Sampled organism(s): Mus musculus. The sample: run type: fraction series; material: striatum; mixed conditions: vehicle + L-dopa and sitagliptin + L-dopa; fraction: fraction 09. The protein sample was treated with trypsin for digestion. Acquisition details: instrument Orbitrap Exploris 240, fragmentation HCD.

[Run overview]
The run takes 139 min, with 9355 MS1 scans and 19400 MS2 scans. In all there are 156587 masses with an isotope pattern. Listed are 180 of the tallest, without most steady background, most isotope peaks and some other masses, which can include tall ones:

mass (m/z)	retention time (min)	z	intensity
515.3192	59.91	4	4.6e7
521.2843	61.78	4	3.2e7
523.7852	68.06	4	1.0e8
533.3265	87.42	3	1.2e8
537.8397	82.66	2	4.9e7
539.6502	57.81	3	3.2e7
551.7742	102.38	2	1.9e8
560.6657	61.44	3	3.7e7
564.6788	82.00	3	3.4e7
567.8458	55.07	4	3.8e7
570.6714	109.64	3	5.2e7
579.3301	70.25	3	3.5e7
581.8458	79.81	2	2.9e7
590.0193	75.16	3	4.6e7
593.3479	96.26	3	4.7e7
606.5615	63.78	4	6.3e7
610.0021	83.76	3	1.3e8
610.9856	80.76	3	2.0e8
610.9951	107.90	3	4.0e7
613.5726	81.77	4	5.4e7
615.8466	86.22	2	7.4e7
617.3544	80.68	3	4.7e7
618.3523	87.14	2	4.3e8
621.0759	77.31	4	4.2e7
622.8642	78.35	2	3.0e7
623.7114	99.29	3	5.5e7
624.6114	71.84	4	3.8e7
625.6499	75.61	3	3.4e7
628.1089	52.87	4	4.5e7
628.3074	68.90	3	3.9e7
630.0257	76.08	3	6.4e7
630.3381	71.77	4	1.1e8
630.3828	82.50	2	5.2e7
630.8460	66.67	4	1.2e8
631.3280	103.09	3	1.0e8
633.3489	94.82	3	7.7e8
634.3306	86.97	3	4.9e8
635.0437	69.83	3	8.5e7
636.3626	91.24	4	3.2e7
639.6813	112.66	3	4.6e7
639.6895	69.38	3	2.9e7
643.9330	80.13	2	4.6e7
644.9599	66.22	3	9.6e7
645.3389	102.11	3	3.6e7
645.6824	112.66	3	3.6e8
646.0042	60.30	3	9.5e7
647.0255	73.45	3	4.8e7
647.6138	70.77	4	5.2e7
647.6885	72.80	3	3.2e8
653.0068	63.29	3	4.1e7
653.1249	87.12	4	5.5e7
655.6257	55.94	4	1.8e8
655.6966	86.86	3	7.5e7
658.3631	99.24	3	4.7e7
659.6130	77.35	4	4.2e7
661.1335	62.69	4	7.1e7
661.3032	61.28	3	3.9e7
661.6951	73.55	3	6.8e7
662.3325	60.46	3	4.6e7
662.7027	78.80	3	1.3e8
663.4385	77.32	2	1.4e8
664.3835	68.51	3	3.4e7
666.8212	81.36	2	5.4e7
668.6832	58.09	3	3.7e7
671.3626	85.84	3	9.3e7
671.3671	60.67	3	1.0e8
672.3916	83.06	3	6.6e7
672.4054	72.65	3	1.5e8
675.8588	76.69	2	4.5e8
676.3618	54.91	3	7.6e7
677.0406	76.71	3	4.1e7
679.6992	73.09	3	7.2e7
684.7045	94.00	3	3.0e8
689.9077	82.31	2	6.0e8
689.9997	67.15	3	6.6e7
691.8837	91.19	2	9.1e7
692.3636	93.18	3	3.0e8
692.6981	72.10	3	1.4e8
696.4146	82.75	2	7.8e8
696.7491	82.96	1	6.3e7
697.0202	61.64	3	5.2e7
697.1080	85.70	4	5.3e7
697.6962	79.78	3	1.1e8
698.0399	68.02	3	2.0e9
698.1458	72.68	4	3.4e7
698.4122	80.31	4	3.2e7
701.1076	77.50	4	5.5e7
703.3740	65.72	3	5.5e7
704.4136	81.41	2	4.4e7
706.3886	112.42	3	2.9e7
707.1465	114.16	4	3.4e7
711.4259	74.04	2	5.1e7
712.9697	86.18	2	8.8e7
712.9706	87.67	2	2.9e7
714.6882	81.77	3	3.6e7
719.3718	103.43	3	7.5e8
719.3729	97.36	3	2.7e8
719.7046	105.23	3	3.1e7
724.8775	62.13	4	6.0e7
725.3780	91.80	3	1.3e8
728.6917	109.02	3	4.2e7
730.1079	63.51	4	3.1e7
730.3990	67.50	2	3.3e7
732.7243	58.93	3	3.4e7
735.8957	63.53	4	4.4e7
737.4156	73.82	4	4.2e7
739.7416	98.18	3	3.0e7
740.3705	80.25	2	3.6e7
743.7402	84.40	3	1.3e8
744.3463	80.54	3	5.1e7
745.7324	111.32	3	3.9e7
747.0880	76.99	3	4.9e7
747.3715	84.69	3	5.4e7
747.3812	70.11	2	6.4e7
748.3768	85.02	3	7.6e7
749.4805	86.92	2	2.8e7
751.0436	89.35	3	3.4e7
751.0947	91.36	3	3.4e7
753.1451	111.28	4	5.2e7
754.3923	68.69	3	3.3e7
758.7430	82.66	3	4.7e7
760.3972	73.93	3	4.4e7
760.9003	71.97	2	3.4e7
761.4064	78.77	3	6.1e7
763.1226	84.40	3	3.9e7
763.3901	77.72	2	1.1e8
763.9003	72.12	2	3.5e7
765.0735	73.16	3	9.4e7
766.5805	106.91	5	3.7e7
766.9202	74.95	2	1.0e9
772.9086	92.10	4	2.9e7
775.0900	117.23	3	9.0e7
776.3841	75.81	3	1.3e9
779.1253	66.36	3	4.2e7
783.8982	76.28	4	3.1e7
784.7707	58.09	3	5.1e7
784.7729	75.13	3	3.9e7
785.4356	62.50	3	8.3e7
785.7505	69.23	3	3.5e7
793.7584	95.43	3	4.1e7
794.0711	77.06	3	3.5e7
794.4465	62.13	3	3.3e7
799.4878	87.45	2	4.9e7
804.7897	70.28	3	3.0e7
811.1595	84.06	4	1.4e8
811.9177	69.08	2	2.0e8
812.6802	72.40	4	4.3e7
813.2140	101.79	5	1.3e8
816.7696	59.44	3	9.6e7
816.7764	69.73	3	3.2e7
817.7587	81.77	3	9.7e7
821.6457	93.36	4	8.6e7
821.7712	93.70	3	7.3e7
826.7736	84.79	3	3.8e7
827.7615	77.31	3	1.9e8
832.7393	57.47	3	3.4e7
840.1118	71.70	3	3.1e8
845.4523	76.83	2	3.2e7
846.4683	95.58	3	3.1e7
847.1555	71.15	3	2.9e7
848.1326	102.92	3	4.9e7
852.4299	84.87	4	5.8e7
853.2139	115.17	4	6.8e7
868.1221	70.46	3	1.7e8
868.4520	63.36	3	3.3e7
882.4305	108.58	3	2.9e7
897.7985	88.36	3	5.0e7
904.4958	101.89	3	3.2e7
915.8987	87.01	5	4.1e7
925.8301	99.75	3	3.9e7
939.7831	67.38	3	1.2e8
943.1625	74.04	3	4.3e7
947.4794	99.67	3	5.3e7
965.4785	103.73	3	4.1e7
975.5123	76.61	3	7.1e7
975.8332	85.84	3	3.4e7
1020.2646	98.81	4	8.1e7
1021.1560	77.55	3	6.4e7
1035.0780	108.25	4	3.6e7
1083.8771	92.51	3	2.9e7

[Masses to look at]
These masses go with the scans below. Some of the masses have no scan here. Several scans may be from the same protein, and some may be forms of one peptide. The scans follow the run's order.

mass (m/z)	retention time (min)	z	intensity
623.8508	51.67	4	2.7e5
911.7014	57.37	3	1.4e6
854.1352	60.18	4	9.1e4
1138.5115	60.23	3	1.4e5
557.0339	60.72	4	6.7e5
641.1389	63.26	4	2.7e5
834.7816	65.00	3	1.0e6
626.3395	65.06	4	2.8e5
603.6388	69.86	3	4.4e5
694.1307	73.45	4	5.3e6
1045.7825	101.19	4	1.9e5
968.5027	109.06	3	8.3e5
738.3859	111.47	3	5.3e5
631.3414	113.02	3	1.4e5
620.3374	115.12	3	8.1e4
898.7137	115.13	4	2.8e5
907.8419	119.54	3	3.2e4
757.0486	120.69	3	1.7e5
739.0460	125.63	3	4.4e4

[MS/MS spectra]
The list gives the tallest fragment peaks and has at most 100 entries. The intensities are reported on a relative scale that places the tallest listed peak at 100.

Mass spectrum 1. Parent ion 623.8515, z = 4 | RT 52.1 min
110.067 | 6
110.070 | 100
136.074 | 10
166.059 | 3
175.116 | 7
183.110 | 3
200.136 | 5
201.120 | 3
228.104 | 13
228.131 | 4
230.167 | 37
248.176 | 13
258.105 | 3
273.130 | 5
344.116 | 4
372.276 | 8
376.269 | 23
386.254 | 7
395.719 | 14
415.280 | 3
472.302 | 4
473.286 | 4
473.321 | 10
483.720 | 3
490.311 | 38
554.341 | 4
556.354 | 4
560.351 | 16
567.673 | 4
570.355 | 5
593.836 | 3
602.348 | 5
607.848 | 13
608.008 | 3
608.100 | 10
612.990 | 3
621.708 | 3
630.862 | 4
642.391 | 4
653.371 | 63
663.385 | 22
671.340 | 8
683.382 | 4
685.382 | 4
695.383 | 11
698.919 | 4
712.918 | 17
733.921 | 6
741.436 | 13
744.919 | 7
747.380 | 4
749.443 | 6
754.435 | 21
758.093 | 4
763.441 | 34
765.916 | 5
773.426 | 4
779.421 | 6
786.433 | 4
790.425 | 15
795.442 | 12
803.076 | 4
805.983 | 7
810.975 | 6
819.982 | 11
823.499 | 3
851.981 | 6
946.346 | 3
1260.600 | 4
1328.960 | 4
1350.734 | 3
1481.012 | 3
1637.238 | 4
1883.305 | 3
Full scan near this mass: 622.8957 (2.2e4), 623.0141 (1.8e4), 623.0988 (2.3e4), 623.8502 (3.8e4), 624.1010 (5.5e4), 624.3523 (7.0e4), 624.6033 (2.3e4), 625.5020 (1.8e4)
Candidate peptides:
#1 [+229.1629]-M[+15.9949]IQEVK[+229.1629]GEVTIHYNK[+229.1629] [0.99]
Matched peaks:
ion	m/z
y1	376.269
y2	490.311
y3	653.371
y4	790.425
y4(2+)	395.719
b4	747.380
b6(2+)	602.348
b7(2+)	630.862
b8(2+)	695.383
b9(2+)	744.919
b10(2+)	795.442
b11(2+)	851.981
y2-18	472.302
y2-17	473.286
b3-64	554.341
b4-64	683.382
b6-17(2+)	593.836
b10-18(2+)	786.433
p-64(4+)	607.848
internal VT-18	183.110
internal VT	201.120
internal QE	258.105
internal K[+229.1629]G	415.280
imm(H)	110.070
imm(Y)	136.074
whole tag	230.167
p-64(4+) M+1	608.100

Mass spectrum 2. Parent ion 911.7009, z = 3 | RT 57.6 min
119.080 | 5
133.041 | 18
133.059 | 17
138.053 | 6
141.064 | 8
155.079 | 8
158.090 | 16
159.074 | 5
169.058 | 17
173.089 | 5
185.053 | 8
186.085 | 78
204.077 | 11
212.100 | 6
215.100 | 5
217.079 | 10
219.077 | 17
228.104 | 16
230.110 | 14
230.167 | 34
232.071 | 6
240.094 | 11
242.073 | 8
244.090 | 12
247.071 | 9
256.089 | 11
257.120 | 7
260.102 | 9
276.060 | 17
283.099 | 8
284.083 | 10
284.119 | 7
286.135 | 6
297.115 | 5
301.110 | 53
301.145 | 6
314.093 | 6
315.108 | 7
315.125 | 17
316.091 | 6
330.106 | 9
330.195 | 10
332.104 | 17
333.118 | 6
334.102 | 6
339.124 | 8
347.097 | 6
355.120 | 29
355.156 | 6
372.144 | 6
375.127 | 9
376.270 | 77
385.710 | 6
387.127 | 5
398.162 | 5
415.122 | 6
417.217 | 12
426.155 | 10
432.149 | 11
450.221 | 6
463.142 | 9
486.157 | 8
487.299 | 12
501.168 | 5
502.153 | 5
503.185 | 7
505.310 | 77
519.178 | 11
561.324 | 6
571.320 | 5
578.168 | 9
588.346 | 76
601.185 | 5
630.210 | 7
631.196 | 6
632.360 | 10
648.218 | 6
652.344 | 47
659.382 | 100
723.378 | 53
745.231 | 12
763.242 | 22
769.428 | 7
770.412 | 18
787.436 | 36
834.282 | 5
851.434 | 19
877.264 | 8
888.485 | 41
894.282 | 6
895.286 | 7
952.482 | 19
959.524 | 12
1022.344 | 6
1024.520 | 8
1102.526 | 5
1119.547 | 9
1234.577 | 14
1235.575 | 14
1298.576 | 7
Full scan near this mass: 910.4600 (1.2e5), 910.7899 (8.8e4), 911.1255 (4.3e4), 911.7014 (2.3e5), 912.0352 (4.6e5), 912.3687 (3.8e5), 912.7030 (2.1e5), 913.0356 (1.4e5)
Candidate peptides:
#1 NADMSEDMQQDAVDC[+57.0215]ATQAM[+15.9949]EK[+229.1629] [0.99]
Matched peaks:
ion	m/z
y1	376.270
y2	505.310
y3	652.344
y4	723.378
y5	851.434
y6	952.482
y9	1298.576
b2	186.085
b3	301.110
b4	432.149
b5	519.178
b6	648.218
b7	763.242
b8	894.282
b9	1022.344
y2-18	487.299
y3-64	588.346
y4-64	659.382
y5-64	787.436
y5-18(2+)	417.217
y6-64	888.485
y7-64	959.524
y8-64	1119.547
y9-64	1234.577
b2-17	169.058
b3-18	283.099
b3-17	284.083
b4-17	415.122
b5-18	501.168
b5-17	502.153
b6-18	630.210
b6-17	631.196
b7-18	745.231
b8-17	877.264
a2	158.090
internal AT-18	155.079
internal AT	173.089
internal C[+57.0215]A-28	204.077
internal TQ-18	212.100
internal VD	215.100
internal SE	217.079
internal MS	219.077
internal TQ	230.110
internal C[+57.0215]A	232.071
internal QD	244.090
internal DM	247.071
internal QQ	257.120
internal MQ	260.102
internal DC[+57.0215]	276.060
internal DAV	286.135
internal ATQ	301.145
internal SED-18	314.093
internal C[+57.0215]AT-18	315.108
internal QDA	315.125
internal DMS-18	316.091
internal SED	332.104
internal C[+57.0215]AT	333.118
internal DMS	334.102
internal DC[+57.0215]A	347.097
internal QQD	372.144
internal DMQ	375.127
internal DMSE	463.142
internal DMQQ	503.185
imm(C(cam))	133.041
whole tag	230.167
b8 M+1	895.286
y9-64 M+1	1235.575

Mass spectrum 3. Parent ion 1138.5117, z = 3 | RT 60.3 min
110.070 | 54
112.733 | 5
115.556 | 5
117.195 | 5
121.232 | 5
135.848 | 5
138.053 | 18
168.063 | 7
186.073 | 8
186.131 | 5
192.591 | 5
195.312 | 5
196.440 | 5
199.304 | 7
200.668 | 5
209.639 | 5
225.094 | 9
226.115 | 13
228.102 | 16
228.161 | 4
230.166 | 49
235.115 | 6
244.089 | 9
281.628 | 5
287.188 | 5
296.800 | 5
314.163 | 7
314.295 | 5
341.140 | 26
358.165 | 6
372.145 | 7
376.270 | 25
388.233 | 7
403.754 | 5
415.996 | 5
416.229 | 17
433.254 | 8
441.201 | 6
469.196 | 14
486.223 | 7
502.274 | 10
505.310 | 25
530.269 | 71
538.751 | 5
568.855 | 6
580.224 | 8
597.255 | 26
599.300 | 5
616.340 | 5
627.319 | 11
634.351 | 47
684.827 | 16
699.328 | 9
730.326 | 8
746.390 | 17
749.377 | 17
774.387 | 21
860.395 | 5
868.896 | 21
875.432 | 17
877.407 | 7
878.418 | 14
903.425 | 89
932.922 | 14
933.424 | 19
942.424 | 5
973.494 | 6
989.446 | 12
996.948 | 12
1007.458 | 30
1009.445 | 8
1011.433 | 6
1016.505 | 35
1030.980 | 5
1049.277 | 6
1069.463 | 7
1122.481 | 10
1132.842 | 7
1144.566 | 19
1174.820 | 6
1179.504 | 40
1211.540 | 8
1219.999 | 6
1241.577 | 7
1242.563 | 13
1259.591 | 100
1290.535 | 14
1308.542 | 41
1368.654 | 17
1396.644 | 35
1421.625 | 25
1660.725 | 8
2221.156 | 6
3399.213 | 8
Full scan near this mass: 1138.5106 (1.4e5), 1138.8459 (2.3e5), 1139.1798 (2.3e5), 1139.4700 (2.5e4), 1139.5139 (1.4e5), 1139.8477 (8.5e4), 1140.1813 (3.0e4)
Candidate peptides:
#1 [+229.1629]-GENPFEIQDHPQDQQIEGDEEDEEK[+229.1629] [0.99]
Matched peaks:
ion	m/z
y1	376.270
y2	505.310
y3	634.351
y4	749.377
y5	878.418
y6	1007.458
y7	1122.481
y8	1179.504
y9	1308.542
y10	1421.625
y15(2+)	1009.445
b1	287.188
b2	416.229
b3	530.269
b4	627.319
b5	774.387
b6	903.425
b7	1016.505
b8	1144.566
b9	1259.591
b10	1396.644
b13(2+)	868.896
b14(2+)	932.922
b15(2+)	996.948
y3-18	616.340
y6-18	989.446
y9-18	1290.535
y12-17	1660.725
y16-17(2+)	1069.463
b9-18	1241.577
b9-17	1242.563
a2	388.233
a3	502.274
a5	746.390
a6	875.432
a10	1368.654
p-17(3+)	1132.842
internal PQ	226.115
internal HP	235.115
internal EN	244.089
internal ENP	341.140
internal QDQ	372.145
internal PQDQ	469.196
internal PQDQQ	597.255
internal PFEIQD	730.326
imm(H)	110.070
whole tag	230.166
b14(2+) M+1	933.424

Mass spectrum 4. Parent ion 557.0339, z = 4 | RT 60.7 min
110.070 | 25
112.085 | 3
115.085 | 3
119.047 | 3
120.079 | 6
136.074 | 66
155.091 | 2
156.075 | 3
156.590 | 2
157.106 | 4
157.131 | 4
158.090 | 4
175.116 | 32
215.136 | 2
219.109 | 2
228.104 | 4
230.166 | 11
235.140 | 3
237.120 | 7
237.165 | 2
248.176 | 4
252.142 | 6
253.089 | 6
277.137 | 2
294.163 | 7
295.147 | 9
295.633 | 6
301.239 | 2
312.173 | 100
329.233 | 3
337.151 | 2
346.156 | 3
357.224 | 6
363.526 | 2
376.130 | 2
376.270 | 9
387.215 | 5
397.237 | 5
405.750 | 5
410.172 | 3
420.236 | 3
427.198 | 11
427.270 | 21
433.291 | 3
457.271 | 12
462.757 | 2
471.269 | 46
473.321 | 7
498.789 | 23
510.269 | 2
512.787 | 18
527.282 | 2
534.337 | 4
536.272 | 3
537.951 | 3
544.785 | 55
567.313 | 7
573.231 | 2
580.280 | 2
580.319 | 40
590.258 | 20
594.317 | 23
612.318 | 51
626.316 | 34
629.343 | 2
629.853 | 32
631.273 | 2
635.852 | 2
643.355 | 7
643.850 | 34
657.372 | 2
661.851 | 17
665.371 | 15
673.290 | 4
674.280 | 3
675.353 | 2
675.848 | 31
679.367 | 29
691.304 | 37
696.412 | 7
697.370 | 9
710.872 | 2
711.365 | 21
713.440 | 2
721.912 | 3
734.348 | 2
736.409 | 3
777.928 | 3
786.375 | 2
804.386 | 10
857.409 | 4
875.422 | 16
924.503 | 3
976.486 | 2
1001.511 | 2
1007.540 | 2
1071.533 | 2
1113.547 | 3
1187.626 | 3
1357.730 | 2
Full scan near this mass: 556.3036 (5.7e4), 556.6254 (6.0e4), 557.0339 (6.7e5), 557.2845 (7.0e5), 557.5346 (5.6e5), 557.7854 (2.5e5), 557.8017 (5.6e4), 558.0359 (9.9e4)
Candidate peptides:
#1 [+229.1629]-VEVRPMM[+15.9949]YVALTYDHR [0.98]
Matched peaks:
ion	m/z
y1	175.116
y2	312.173
y2(2+)	156.590
y3	427.198
y4	590.258
y4(2+)	295.633
y5	691.304
y5(2+)	346.156
y6	804.386
y7	875.422
b1	329.233
b4	713.440
b4(2+)	357.224
b5(2+)	405.750
b6(2+)	471.269
b7(2+)	544.785
b8(2+)	626.316
b9(2+)	675.848
b10(2+)	711.365
y1-18	157.106
y1-17	158.090
y2-18	294.163
y2-17	295.147
y3-17	410.172
y4-17	573.231
y5-18	673.290
y5-17	674.280
y5-18(2+)	337.151
y6-18	786.375
y7-18	857.409
b4-17	696.412
b5-17(2+)	397.237
b6-17	924.503
b6-17(2+)	462.757
b7-17	1071.533
b7-17(2+)	536.272
b8-64	1187.626
b10-64	1357.730
a1	301.239
internal LT	215.136
internal DH	253.089
internal PMM[+15.9949]	376.130
imm(H)	110.070
imm(R-17)	112.085
imm(Y)	136.074
whole tag	230.166

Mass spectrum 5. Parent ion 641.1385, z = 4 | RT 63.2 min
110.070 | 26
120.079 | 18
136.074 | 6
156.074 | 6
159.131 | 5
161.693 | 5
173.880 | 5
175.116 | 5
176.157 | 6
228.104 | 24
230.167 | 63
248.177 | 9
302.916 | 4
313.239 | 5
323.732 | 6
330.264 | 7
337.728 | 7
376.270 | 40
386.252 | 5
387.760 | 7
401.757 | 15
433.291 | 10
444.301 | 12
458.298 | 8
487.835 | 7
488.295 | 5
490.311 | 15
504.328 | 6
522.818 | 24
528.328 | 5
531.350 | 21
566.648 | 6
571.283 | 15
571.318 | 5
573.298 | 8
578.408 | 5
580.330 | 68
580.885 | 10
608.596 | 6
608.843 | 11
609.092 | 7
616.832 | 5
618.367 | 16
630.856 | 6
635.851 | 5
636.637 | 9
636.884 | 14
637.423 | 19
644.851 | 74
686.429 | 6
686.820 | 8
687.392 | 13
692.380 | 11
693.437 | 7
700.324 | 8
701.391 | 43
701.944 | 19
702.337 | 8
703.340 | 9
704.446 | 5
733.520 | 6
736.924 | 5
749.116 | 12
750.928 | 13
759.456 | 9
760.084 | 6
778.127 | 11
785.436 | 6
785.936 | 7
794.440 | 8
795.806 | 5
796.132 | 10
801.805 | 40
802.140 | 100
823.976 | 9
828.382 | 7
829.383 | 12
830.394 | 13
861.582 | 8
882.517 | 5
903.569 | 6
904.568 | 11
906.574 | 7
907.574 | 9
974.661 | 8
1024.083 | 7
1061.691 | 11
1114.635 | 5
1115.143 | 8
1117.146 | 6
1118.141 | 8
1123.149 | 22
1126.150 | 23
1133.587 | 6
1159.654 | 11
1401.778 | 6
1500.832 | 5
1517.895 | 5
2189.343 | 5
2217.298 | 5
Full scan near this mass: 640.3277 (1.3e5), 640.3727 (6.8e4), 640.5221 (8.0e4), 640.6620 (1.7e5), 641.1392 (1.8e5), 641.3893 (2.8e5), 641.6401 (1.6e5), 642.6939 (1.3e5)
Candidate peptides:
#1 [+229.1629]-SK[+229.1629]QLEDELVSLQK[+229.1629]K[+229.1629] [0.99]
Matched peaks:
ion	m/z
y1	376.270
y2	733.520
y3	861.582
y4	974.661
y4(2+)	487.835
y5	1061.691
y5(2+)	531.350
y6(2+)	580.885
y7(2+)	637.423
y8(2+)	701.944
y9	1517.895
y9(2+)	759.456
y10(2+)	823.976
y13(3+)	749.116
b2(2+)	337.728
b3(2+)	401.757
b4(2+)	458.298
b5(2+)	522.818
b6	1159.654
b6(2+)	580.330
b7(2+)	644.851
b8	1401.778
b8(2+)	701.391
b9	1500.832
b9(2+)	750.928
b10(2+)	794.440
y8-17(2+)	693.437
b7-18(2+)	635.851
b8-18(2+)	692.380
b10-18(2+)	785.436
p-18(4+)	636.637
p-17(4+)	636.884
internal SLQK[+229.1629]	686.429
whole tag	230.167
b10-18(2+) M+1	785.936

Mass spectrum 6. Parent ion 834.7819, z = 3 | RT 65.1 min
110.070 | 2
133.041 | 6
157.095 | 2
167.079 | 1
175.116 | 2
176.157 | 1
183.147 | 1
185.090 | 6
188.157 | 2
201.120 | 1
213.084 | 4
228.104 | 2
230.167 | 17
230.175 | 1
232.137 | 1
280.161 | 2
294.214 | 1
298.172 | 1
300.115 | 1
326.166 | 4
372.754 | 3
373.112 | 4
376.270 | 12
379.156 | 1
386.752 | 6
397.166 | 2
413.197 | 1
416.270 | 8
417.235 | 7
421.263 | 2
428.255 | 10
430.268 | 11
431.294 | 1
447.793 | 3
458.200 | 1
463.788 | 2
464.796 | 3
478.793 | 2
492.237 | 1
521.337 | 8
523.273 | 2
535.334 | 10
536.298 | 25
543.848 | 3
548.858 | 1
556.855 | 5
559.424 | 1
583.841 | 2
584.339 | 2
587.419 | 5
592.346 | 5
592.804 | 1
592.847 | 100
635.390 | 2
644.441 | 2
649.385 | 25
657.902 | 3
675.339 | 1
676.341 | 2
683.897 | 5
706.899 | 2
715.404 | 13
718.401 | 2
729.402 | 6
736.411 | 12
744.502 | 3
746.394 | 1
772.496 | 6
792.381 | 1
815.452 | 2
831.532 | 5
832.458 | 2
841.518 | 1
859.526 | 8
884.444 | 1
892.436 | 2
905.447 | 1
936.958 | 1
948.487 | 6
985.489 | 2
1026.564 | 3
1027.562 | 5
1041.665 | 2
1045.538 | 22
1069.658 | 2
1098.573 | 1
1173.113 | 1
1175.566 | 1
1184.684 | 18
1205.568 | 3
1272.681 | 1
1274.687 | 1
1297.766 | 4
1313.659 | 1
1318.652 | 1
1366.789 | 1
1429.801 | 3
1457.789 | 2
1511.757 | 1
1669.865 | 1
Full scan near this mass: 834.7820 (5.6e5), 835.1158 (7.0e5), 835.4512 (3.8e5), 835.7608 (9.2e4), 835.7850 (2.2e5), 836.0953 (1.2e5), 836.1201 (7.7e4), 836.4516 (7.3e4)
Candidate peptides:
#1 [+229.1629]-K[+229.1629]GQSPLDLC[+57.0215]PDPSLC[+57.0215]K[+229.1629] [0.99]
Matched peaks:
ion	m/z
y1	376.270
y2	536.298
y3	649.385
y4	736.411
y5(2+)	417.235
y6	948.487
y7	1045.538
y7(2+)	523.273
y8	1205.568
y9	1318.652
b1	587.419
b1(2+)	294.214
b2	644.441
b3	772.496
b3(2+)	386.752
b4	859.526
b4(2+)	430.268
b5(2+)	478.793
b6	1069.658
b6(2+)	535.334
b7	1184.684
b7(2+)	592.847
b8	1297.766
b9	1457.789
b9(2+)	729.402
b11	1669.865
y4-18	718.401
y5-18	815.452
b4-18	841.518
b4-18(2+)	421.263
b7-18(2+)	583.841
b7-17(2+)	584.339
a1	559.424
a3	744.502
a4	831.532
a6	1041.665
a9	1429.801
internal SP-28	157.095
internal SP-18	167.079
internal SP	185.090
internal SL	201.120
internal PD	213.084
internal SPL-18	280.161
internal SPL	298.172
internal DPS	300.115
internal PLD	326.166
internal C[+57.0215]PD	373.112
internal PDPS	397.166
internal SPLD	413.197
internal PSLC[+57.0215]	458.200
imm(C(cam))	133.041
whole tag	230.167

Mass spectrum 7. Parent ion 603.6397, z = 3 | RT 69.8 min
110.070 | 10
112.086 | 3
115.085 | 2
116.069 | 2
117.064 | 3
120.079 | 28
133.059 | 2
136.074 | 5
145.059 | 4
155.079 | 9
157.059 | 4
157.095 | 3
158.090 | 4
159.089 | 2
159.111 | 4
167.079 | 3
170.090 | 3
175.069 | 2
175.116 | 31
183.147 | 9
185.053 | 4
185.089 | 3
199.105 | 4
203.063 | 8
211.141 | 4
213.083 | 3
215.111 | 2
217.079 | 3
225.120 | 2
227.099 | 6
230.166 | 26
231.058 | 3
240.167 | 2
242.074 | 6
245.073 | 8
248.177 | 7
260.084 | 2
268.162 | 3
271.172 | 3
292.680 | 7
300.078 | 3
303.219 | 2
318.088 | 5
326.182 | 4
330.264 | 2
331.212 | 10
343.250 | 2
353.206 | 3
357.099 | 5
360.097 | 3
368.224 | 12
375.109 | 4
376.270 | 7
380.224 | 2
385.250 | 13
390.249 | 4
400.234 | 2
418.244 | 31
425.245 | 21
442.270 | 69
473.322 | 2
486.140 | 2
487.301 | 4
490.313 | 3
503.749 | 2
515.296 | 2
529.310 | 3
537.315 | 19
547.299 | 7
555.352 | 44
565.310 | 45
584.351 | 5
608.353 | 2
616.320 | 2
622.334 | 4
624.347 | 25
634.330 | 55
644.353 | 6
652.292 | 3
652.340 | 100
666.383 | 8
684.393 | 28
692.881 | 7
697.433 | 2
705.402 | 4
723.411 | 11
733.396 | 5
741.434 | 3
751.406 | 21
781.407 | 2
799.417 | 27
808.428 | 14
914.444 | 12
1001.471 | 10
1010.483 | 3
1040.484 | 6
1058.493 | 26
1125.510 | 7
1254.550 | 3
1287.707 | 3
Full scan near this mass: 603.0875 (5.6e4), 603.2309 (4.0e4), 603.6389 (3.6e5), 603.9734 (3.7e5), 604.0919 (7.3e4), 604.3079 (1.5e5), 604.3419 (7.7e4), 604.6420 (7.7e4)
Candidate peptides:
#1 [+229.1629]-TSFSVGSDDELGPIR [0.99]
Matched peaks:
ion	m/z
y1	175.116
y3	385.250
y4	442.270
y5	555.352
y6	684.393
y7	799.417
y8	914.444
y9	1001.471
y10	1058.493
b1	331.212
b2	418.244
b3	565.310
b4	652.340
b5	751.406
b6	808.428
b8	1010.483
b9	1125.510
b10	1254.550
y1-17	158.090
y2-17	271.172
y3-17	368.224
y4-17	425.245
y6-18	666.383
y7-18	781.407
y10-18	1040.484
b2-18	400.234
b3-18	547.299
b4-18	634.330
b5-18	733.396
a1	303.219
a2	390.249
a3	537.315
a4	624.347
a5	723.411
internal GS-28	117.064
internal GS	145.059
internal GP	155.079
internal VG	157.095
internal SD-28	175.069
internal PI-28	183.147
internal SD-18	185.053
internal SD	203.063
internal PI	211.141
internal DE-28	217.079
internal DD	231.058
internal GSD-18	242.074
internal DE	245.073
internal GSD	260.084
internal LGP	268.162
internal SDD-18	300.078
internal SDD	318.088
internal DDE	360.097
internal GSDD	375.109
imm(R-17)	112.086
imm(F)	120.079
whole tag	230.166

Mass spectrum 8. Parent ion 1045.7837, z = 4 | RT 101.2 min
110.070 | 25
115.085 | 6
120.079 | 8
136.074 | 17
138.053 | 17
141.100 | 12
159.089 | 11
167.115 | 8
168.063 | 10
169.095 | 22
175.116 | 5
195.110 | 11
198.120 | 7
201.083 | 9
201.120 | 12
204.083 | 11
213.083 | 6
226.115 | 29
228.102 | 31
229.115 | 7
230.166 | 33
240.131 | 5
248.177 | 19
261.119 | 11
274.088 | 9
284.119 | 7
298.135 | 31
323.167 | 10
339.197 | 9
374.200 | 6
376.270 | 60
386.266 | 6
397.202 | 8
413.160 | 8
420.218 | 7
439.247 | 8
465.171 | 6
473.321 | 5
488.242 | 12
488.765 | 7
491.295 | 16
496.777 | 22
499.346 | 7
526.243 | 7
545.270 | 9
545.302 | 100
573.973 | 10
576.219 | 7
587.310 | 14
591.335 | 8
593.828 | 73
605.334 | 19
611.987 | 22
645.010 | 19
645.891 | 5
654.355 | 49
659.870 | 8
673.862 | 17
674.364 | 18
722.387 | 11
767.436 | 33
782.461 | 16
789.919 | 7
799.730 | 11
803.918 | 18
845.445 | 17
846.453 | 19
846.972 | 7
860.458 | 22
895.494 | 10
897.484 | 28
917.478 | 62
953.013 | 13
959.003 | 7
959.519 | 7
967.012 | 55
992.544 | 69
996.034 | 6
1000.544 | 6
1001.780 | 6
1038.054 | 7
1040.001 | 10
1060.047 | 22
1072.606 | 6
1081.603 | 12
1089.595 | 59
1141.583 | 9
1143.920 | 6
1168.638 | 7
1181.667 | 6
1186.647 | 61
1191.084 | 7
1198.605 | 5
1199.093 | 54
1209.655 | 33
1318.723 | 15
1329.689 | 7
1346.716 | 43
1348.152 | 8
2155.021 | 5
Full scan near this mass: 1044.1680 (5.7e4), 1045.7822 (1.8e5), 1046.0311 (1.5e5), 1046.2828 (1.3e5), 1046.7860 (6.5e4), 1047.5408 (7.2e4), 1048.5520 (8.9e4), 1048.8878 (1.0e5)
Candidate peptides: unassigned

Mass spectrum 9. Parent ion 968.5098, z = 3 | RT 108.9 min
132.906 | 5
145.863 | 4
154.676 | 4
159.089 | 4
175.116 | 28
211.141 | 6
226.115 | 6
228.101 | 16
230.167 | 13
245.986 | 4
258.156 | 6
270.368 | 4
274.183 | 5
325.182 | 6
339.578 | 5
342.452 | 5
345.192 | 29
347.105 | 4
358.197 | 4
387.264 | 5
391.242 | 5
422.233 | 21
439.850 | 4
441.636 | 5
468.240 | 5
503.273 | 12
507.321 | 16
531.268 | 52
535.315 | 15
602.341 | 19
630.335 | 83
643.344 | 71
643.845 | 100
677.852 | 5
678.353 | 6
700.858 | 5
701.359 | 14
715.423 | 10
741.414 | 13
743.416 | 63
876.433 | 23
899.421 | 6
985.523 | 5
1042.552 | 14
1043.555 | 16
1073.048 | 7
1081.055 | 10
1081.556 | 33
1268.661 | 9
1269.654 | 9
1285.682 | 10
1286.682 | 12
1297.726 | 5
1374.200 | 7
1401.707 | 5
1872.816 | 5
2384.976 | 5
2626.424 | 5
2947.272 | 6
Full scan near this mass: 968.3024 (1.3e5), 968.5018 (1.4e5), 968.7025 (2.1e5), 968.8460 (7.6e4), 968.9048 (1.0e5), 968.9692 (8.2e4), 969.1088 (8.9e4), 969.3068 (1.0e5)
Candidate peptides:
#1 [+229.1629]-DWVIPPINLPEN[+0.9840]SRGPFPQELVR [0.90]
Matched peaks:
ion	m/z
y1	175.116
y2	274.183
y3	387.264
y6	741.414
y8	985.523
y9	1042.552
y11	1285.682
y11(2+)	643.344
y12(2+)	700.858
y19(2+)	1081.055
b1	345.192
b2	531.268
b3	630.335
b4	743.416
y11-17	1268.661
b17-18(2+)	1073.048
a2	503.273
a3	602.341
a4	715.423
internal IP	211.141
internal PQ	226.115
internal PIN	325.182
internal PPIN	422.233
internal PQEL	468.240
internal PPINL	535.315
imm(W)	159.089
whole tag	230.167
y11(2+) M+1	643.845
y9 M+1	1043.555
y11-17 M+1	1269.654
y11 M+1	1286.682

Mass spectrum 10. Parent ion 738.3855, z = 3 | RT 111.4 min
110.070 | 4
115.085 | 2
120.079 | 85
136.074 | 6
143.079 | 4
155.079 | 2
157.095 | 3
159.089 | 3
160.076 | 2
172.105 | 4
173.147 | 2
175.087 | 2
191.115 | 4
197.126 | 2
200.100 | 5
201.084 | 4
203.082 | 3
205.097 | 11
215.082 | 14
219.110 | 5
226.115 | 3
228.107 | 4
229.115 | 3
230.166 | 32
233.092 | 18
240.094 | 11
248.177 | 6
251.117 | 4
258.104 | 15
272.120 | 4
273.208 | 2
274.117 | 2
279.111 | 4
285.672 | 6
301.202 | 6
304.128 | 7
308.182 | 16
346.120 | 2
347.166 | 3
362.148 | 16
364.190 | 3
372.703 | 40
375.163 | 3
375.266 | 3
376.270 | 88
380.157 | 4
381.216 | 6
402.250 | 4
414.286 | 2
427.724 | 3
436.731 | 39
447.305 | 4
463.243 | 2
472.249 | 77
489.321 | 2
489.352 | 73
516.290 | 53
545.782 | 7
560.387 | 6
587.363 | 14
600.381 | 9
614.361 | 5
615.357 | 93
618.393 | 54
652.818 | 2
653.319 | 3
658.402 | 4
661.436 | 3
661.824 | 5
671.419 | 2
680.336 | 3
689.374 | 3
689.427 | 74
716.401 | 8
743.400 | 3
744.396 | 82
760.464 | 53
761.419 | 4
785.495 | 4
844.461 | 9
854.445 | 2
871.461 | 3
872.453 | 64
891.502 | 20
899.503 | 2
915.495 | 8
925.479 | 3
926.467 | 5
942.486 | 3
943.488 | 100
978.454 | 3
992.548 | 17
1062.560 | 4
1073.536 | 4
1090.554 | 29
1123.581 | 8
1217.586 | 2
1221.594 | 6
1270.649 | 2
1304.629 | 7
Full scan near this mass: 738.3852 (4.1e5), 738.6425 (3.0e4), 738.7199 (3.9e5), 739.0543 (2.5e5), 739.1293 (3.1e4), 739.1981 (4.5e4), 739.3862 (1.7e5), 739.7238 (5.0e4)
Candidate peptides:
#1 [+229.1629]-ATNVEQAFMTMAAEIK[+229.1629] [0.99]
Matched peaks:
ion	m/z
y1	376.270
y2	489.352
y3	618.393
y4	689.427
y5	760.464
y6	891.502
y7	992.548
y8	1123.581
y9	1270.649
b1	301.202
b2	402.250
b3	516.290
b4	615.357
b5	744.396
b6	872.453
b7	943.488
b8	1090.554
b9	1221.594
y3-18	600.381
y4-18	671.419
b6-18	854.445
b7-18	925.479
b7-17	926.467
b8-17	1073.536
b10-18	1304.629
a1	273.208
a4	587.363
a5	716.401
a6	844.461
a7	915.495
a8	1062.560
internal AA-28	115.085
internal AA	143.079
internal QA-28	172.105
internal MA-28	175.087
internal AF-28	191.115
internal QA	200.100
internal AE	201.084
internal MA	203.082
internal MT-28	205.097
internal MT-18	215.082
internal AF	219.110
internal VE	229.115
internal MT	233.092
internal EQ-18	240.094
internal FM-28	251.117
internal EQ	258.104
internal AAE	272.120
internal MAA	274.117
internal FM	279.111
internal TMA	304.128
internal QAF	347.166
internal FMT-18	362.148
internal TMAA	375.163
internal FMT	380.157
imm(F)	120.079
whole tag	230.166

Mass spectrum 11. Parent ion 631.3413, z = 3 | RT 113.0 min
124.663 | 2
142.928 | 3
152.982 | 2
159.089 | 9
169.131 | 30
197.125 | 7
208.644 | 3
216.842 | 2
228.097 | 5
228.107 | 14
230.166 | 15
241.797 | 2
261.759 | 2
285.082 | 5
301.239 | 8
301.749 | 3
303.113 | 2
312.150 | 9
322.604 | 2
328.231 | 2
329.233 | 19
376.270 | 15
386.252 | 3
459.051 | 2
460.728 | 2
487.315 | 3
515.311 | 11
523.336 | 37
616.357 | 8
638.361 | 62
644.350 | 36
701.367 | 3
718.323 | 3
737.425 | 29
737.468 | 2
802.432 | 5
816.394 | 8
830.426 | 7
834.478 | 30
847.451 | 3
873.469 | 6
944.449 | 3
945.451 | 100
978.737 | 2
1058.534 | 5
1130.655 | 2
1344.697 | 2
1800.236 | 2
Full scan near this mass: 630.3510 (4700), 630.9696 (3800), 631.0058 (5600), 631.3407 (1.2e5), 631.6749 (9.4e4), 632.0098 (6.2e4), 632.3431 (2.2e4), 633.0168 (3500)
Candidate peptides:
#1 [+229.1629]-VWEWDIPVDFK[+229.1629] [0.99]
Matched peaks:
ion	m/z
y1	376.270
y2	523.336
y3	638.361
y4	737.425
y5	834.478
b1	329.233
b2	515.311
b3	644.350
b4	830.426
b5	945.451
b6	1058.534
a1	301.239
a2	487.315
a3	616.357
a4	802.432
internal PV-28	169.131
internal PV	197.125
internal PVD	312.150
imm(W)	159.089
whole tag	230.166

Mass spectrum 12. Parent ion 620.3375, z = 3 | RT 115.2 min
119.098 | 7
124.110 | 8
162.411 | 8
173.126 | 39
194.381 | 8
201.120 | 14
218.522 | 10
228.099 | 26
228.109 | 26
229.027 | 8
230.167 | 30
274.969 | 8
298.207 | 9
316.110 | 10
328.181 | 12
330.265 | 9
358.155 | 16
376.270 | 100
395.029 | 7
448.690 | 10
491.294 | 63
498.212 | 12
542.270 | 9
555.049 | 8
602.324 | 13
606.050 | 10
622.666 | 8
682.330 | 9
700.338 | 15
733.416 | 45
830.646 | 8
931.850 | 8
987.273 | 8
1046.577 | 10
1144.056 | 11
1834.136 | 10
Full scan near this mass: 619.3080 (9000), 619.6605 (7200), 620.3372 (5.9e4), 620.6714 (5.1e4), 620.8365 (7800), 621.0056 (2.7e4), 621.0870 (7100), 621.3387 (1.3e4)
Candidate peptides: no confident match

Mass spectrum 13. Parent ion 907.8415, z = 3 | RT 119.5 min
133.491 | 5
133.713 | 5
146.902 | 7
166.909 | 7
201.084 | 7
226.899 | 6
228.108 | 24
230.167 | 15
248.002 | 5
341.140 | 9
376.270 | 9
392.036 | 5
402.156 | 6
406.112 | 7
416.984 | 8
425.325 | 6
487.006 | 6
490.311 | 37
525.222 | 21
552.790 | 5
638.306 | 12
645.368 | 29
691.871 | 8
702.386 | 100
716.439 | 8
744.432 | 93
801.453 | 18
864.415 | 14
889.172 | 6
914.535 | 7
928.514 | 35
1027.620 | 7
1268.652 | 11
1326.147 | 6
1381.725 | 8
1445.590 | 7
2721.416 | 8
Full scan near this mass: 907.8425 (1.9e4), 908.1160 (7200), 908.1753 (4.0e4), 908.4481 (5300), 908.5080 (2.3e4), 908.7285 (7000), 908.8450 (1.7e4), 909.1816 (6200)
Candidate peptides:
#1 [+229.1629]-TSVQVPSPAN[+0.9840]GIIEALLVPDGGK[+229.1629] [0.90]
Matched peaks:
ion	m/z
y1	376.270
y3	490.311
y5	702.386
y6	801.453
y7	914.535
y8	1027.620
b4	645.368
b5	744.432
b7	928.514
b11	1268.652
b12	1381.725
a5	716.439
internal EA	201.084
internal PAN[+0.9840]G	341.140
internal PSPAN[+0.9840]G	525.222
whole tag	230.167

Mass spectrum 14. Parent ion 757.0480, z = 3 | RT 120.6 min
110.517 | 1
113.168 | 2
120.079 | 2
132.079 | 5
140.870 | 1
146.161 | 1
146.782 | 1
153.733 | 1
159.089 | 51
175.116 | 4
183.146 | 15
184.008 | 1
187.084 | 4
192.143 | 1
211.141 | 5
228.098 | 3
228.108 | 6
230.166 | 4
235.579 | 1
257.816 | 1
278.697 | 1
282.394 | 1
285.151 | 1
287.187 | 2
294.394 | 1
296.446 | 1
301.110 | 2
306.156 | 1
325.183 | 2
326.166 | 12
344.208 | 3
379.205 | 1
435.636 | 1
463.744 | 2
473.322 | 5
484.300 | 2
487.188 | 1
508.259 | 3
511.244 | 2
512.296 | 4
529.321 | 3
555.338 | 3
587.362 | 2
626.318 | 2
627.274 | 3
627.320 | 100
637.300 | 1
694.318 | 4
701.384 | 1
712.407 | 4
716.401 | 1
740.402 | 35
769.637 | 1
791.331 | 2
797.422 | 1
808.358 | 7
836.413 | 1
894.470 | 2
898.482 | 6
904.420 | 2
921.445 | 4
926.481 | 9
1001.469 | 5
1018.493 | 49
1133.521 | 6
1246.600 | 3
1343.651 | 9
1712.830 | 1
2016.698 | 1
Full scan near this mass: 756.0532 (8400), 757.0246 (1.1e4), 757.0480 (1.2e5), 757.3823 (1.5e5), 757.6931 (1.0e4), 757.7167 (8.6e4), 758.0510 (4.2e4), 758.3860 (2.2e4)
Candidate peptides:
#1 [+229.1629]-GGPADIWPLDPLNGEWFR [0.99]
Matched peaks:
ion	m/z
y1	175.116
y3	508.259
y4	637.300
y5	694.318
y6	808.358
y7	921.445
y8	1018.493
y9	1133.521
y10	1246.600
y11	1343.651
b1	287.187
b2	344.208
b4	512.296
b5	627.320
b6	740.402
b7	926.481
y6-17	791.331
y7-17	904.420
y8-17	1001.469
a4	484.300
a6	712.407
a7	898.482
internal PL-28	183.146
internal PL	211.141
internal LNG	285.151
internal NGE	301.110
internal PLN	325.183
internal PLD	326.166
internal NGEW	487.188
internal PLNGE	511.244
imm(F)	120.079
imm(W)	159.089
whole tag	230.166

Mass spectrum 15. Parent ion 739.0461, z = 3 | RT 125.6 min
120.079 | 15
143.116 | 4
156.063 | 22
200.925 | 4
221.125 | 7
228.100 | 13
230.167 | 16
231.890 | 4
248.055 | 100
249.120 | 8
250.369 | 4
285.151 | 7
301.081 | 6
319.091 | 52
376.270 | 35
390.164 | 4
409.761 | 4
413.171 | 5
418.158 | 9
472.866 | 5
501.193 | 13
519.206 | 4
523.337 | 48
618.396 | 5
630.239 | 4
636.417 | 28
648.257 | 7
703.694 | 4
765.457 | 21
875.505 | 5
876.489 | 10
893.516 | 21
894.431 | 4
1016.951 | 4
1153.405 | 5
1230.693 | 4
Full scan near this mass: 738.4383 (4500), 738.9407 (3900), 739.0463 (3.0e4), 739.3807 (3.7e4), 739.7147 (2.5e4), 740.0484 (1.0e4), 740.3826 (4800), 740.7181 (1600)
Candidate peptides: unidentified

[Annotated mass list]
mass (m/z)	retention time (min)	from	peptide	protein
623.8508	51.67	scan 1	[+229.1629]-M[+15.9949]IQEVK[+229.1629]GEVTIHYNK[+229.1629]	Galectin (E9QAC6)
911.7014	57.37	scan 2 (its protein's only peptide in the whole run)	NADMSEDMQQDAVDC[+57.0215]ATQAM[+15.9949]EK[+229.1629]	Dynll2 (rests on one peptide)
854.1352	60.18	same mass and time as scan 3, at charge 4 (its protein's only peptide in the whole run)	[+229.1629]-GENPFEIQDHPQDQQIEGDEEDEEK[+229.1629]	Znf326 (rests on one peptide)
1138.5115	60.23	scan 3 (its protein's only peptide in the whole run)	[+229.1629]-GENPFEIQDHPQDQQIEGDEEDEEK[+229.1629]	Znf326 (rests on one peptide)
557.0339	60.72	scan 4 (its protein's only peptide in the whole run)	[+229.1629]-VEVRPMM[+15.9949]YVALTYDHR	Dlst (rests on one peptide)
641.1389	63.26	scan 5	[+229.1629]-SK[+229.1629]QLEDELVSLQK[+229.1629]K[+229.1629]	Tpm1
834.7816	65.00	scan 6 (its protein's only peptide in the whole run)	[+229.1629]-K[+229.1629]GQSPLDLC[+57.0215]PDPSLC[+57.0215]K[+229.1629]	Mib1 (rests on one peptide)
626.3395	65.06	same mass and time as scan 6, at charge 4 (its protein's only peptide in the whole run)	[+229.1629]-K[+229.1629]GQSPLDLC[+57.0215]PDPSLC[+57.0215]K[+229.1629]	Mib1 (rests on one peptide)
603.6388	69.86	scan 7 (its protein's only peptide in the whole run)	[+229.1629]-TSFSVGSDDELGPIR	Arhgap35 (rests on one peptide)
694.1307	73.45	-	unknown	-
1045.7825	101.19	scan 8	unknown	-
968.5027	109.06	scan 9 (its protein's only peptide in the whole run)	[+229.1629]-DWVIPPINLPEN[+0.9840]SRGPFPQELVR	Cdh2 (rests on one peptide)
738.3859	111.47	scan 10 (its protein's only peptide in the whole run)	[+229.1629]-ATNVEQAFMTMAAEIK[+229.1629]	Rab1b (rests on one peptide)
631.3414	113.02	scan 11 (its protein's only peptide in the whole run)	[+229.1629]-VWEWDIPVDFK[+229.1629]	Cdc40 (rests on one peptide)
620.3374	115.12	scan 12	unknown	-
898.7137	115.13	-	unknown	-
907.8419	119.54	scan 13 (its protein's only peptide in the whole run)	[+229.1629]-TSVQVPSPAN[+0.9840]GIIEALLVPDGGK[+229.1629]	Dlst (rests on one peptide)
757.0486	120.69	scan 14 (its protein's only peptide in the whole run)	[+229.1629]-GGPADIWPLDPLNGEWFR	Naaa (rests on one peptide)
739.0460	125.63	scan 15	unknown	-

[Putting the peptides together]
- Scans 4 and 13: 2 peptides of Dihydrolipoyllysine-residue succinyltransferase component of 2-oxoglutarate dehydrogenase complex, mitochondrial (Dlst, Q9D2G2). These scans cover residues 112-134 and 411-426 of its 454 residues.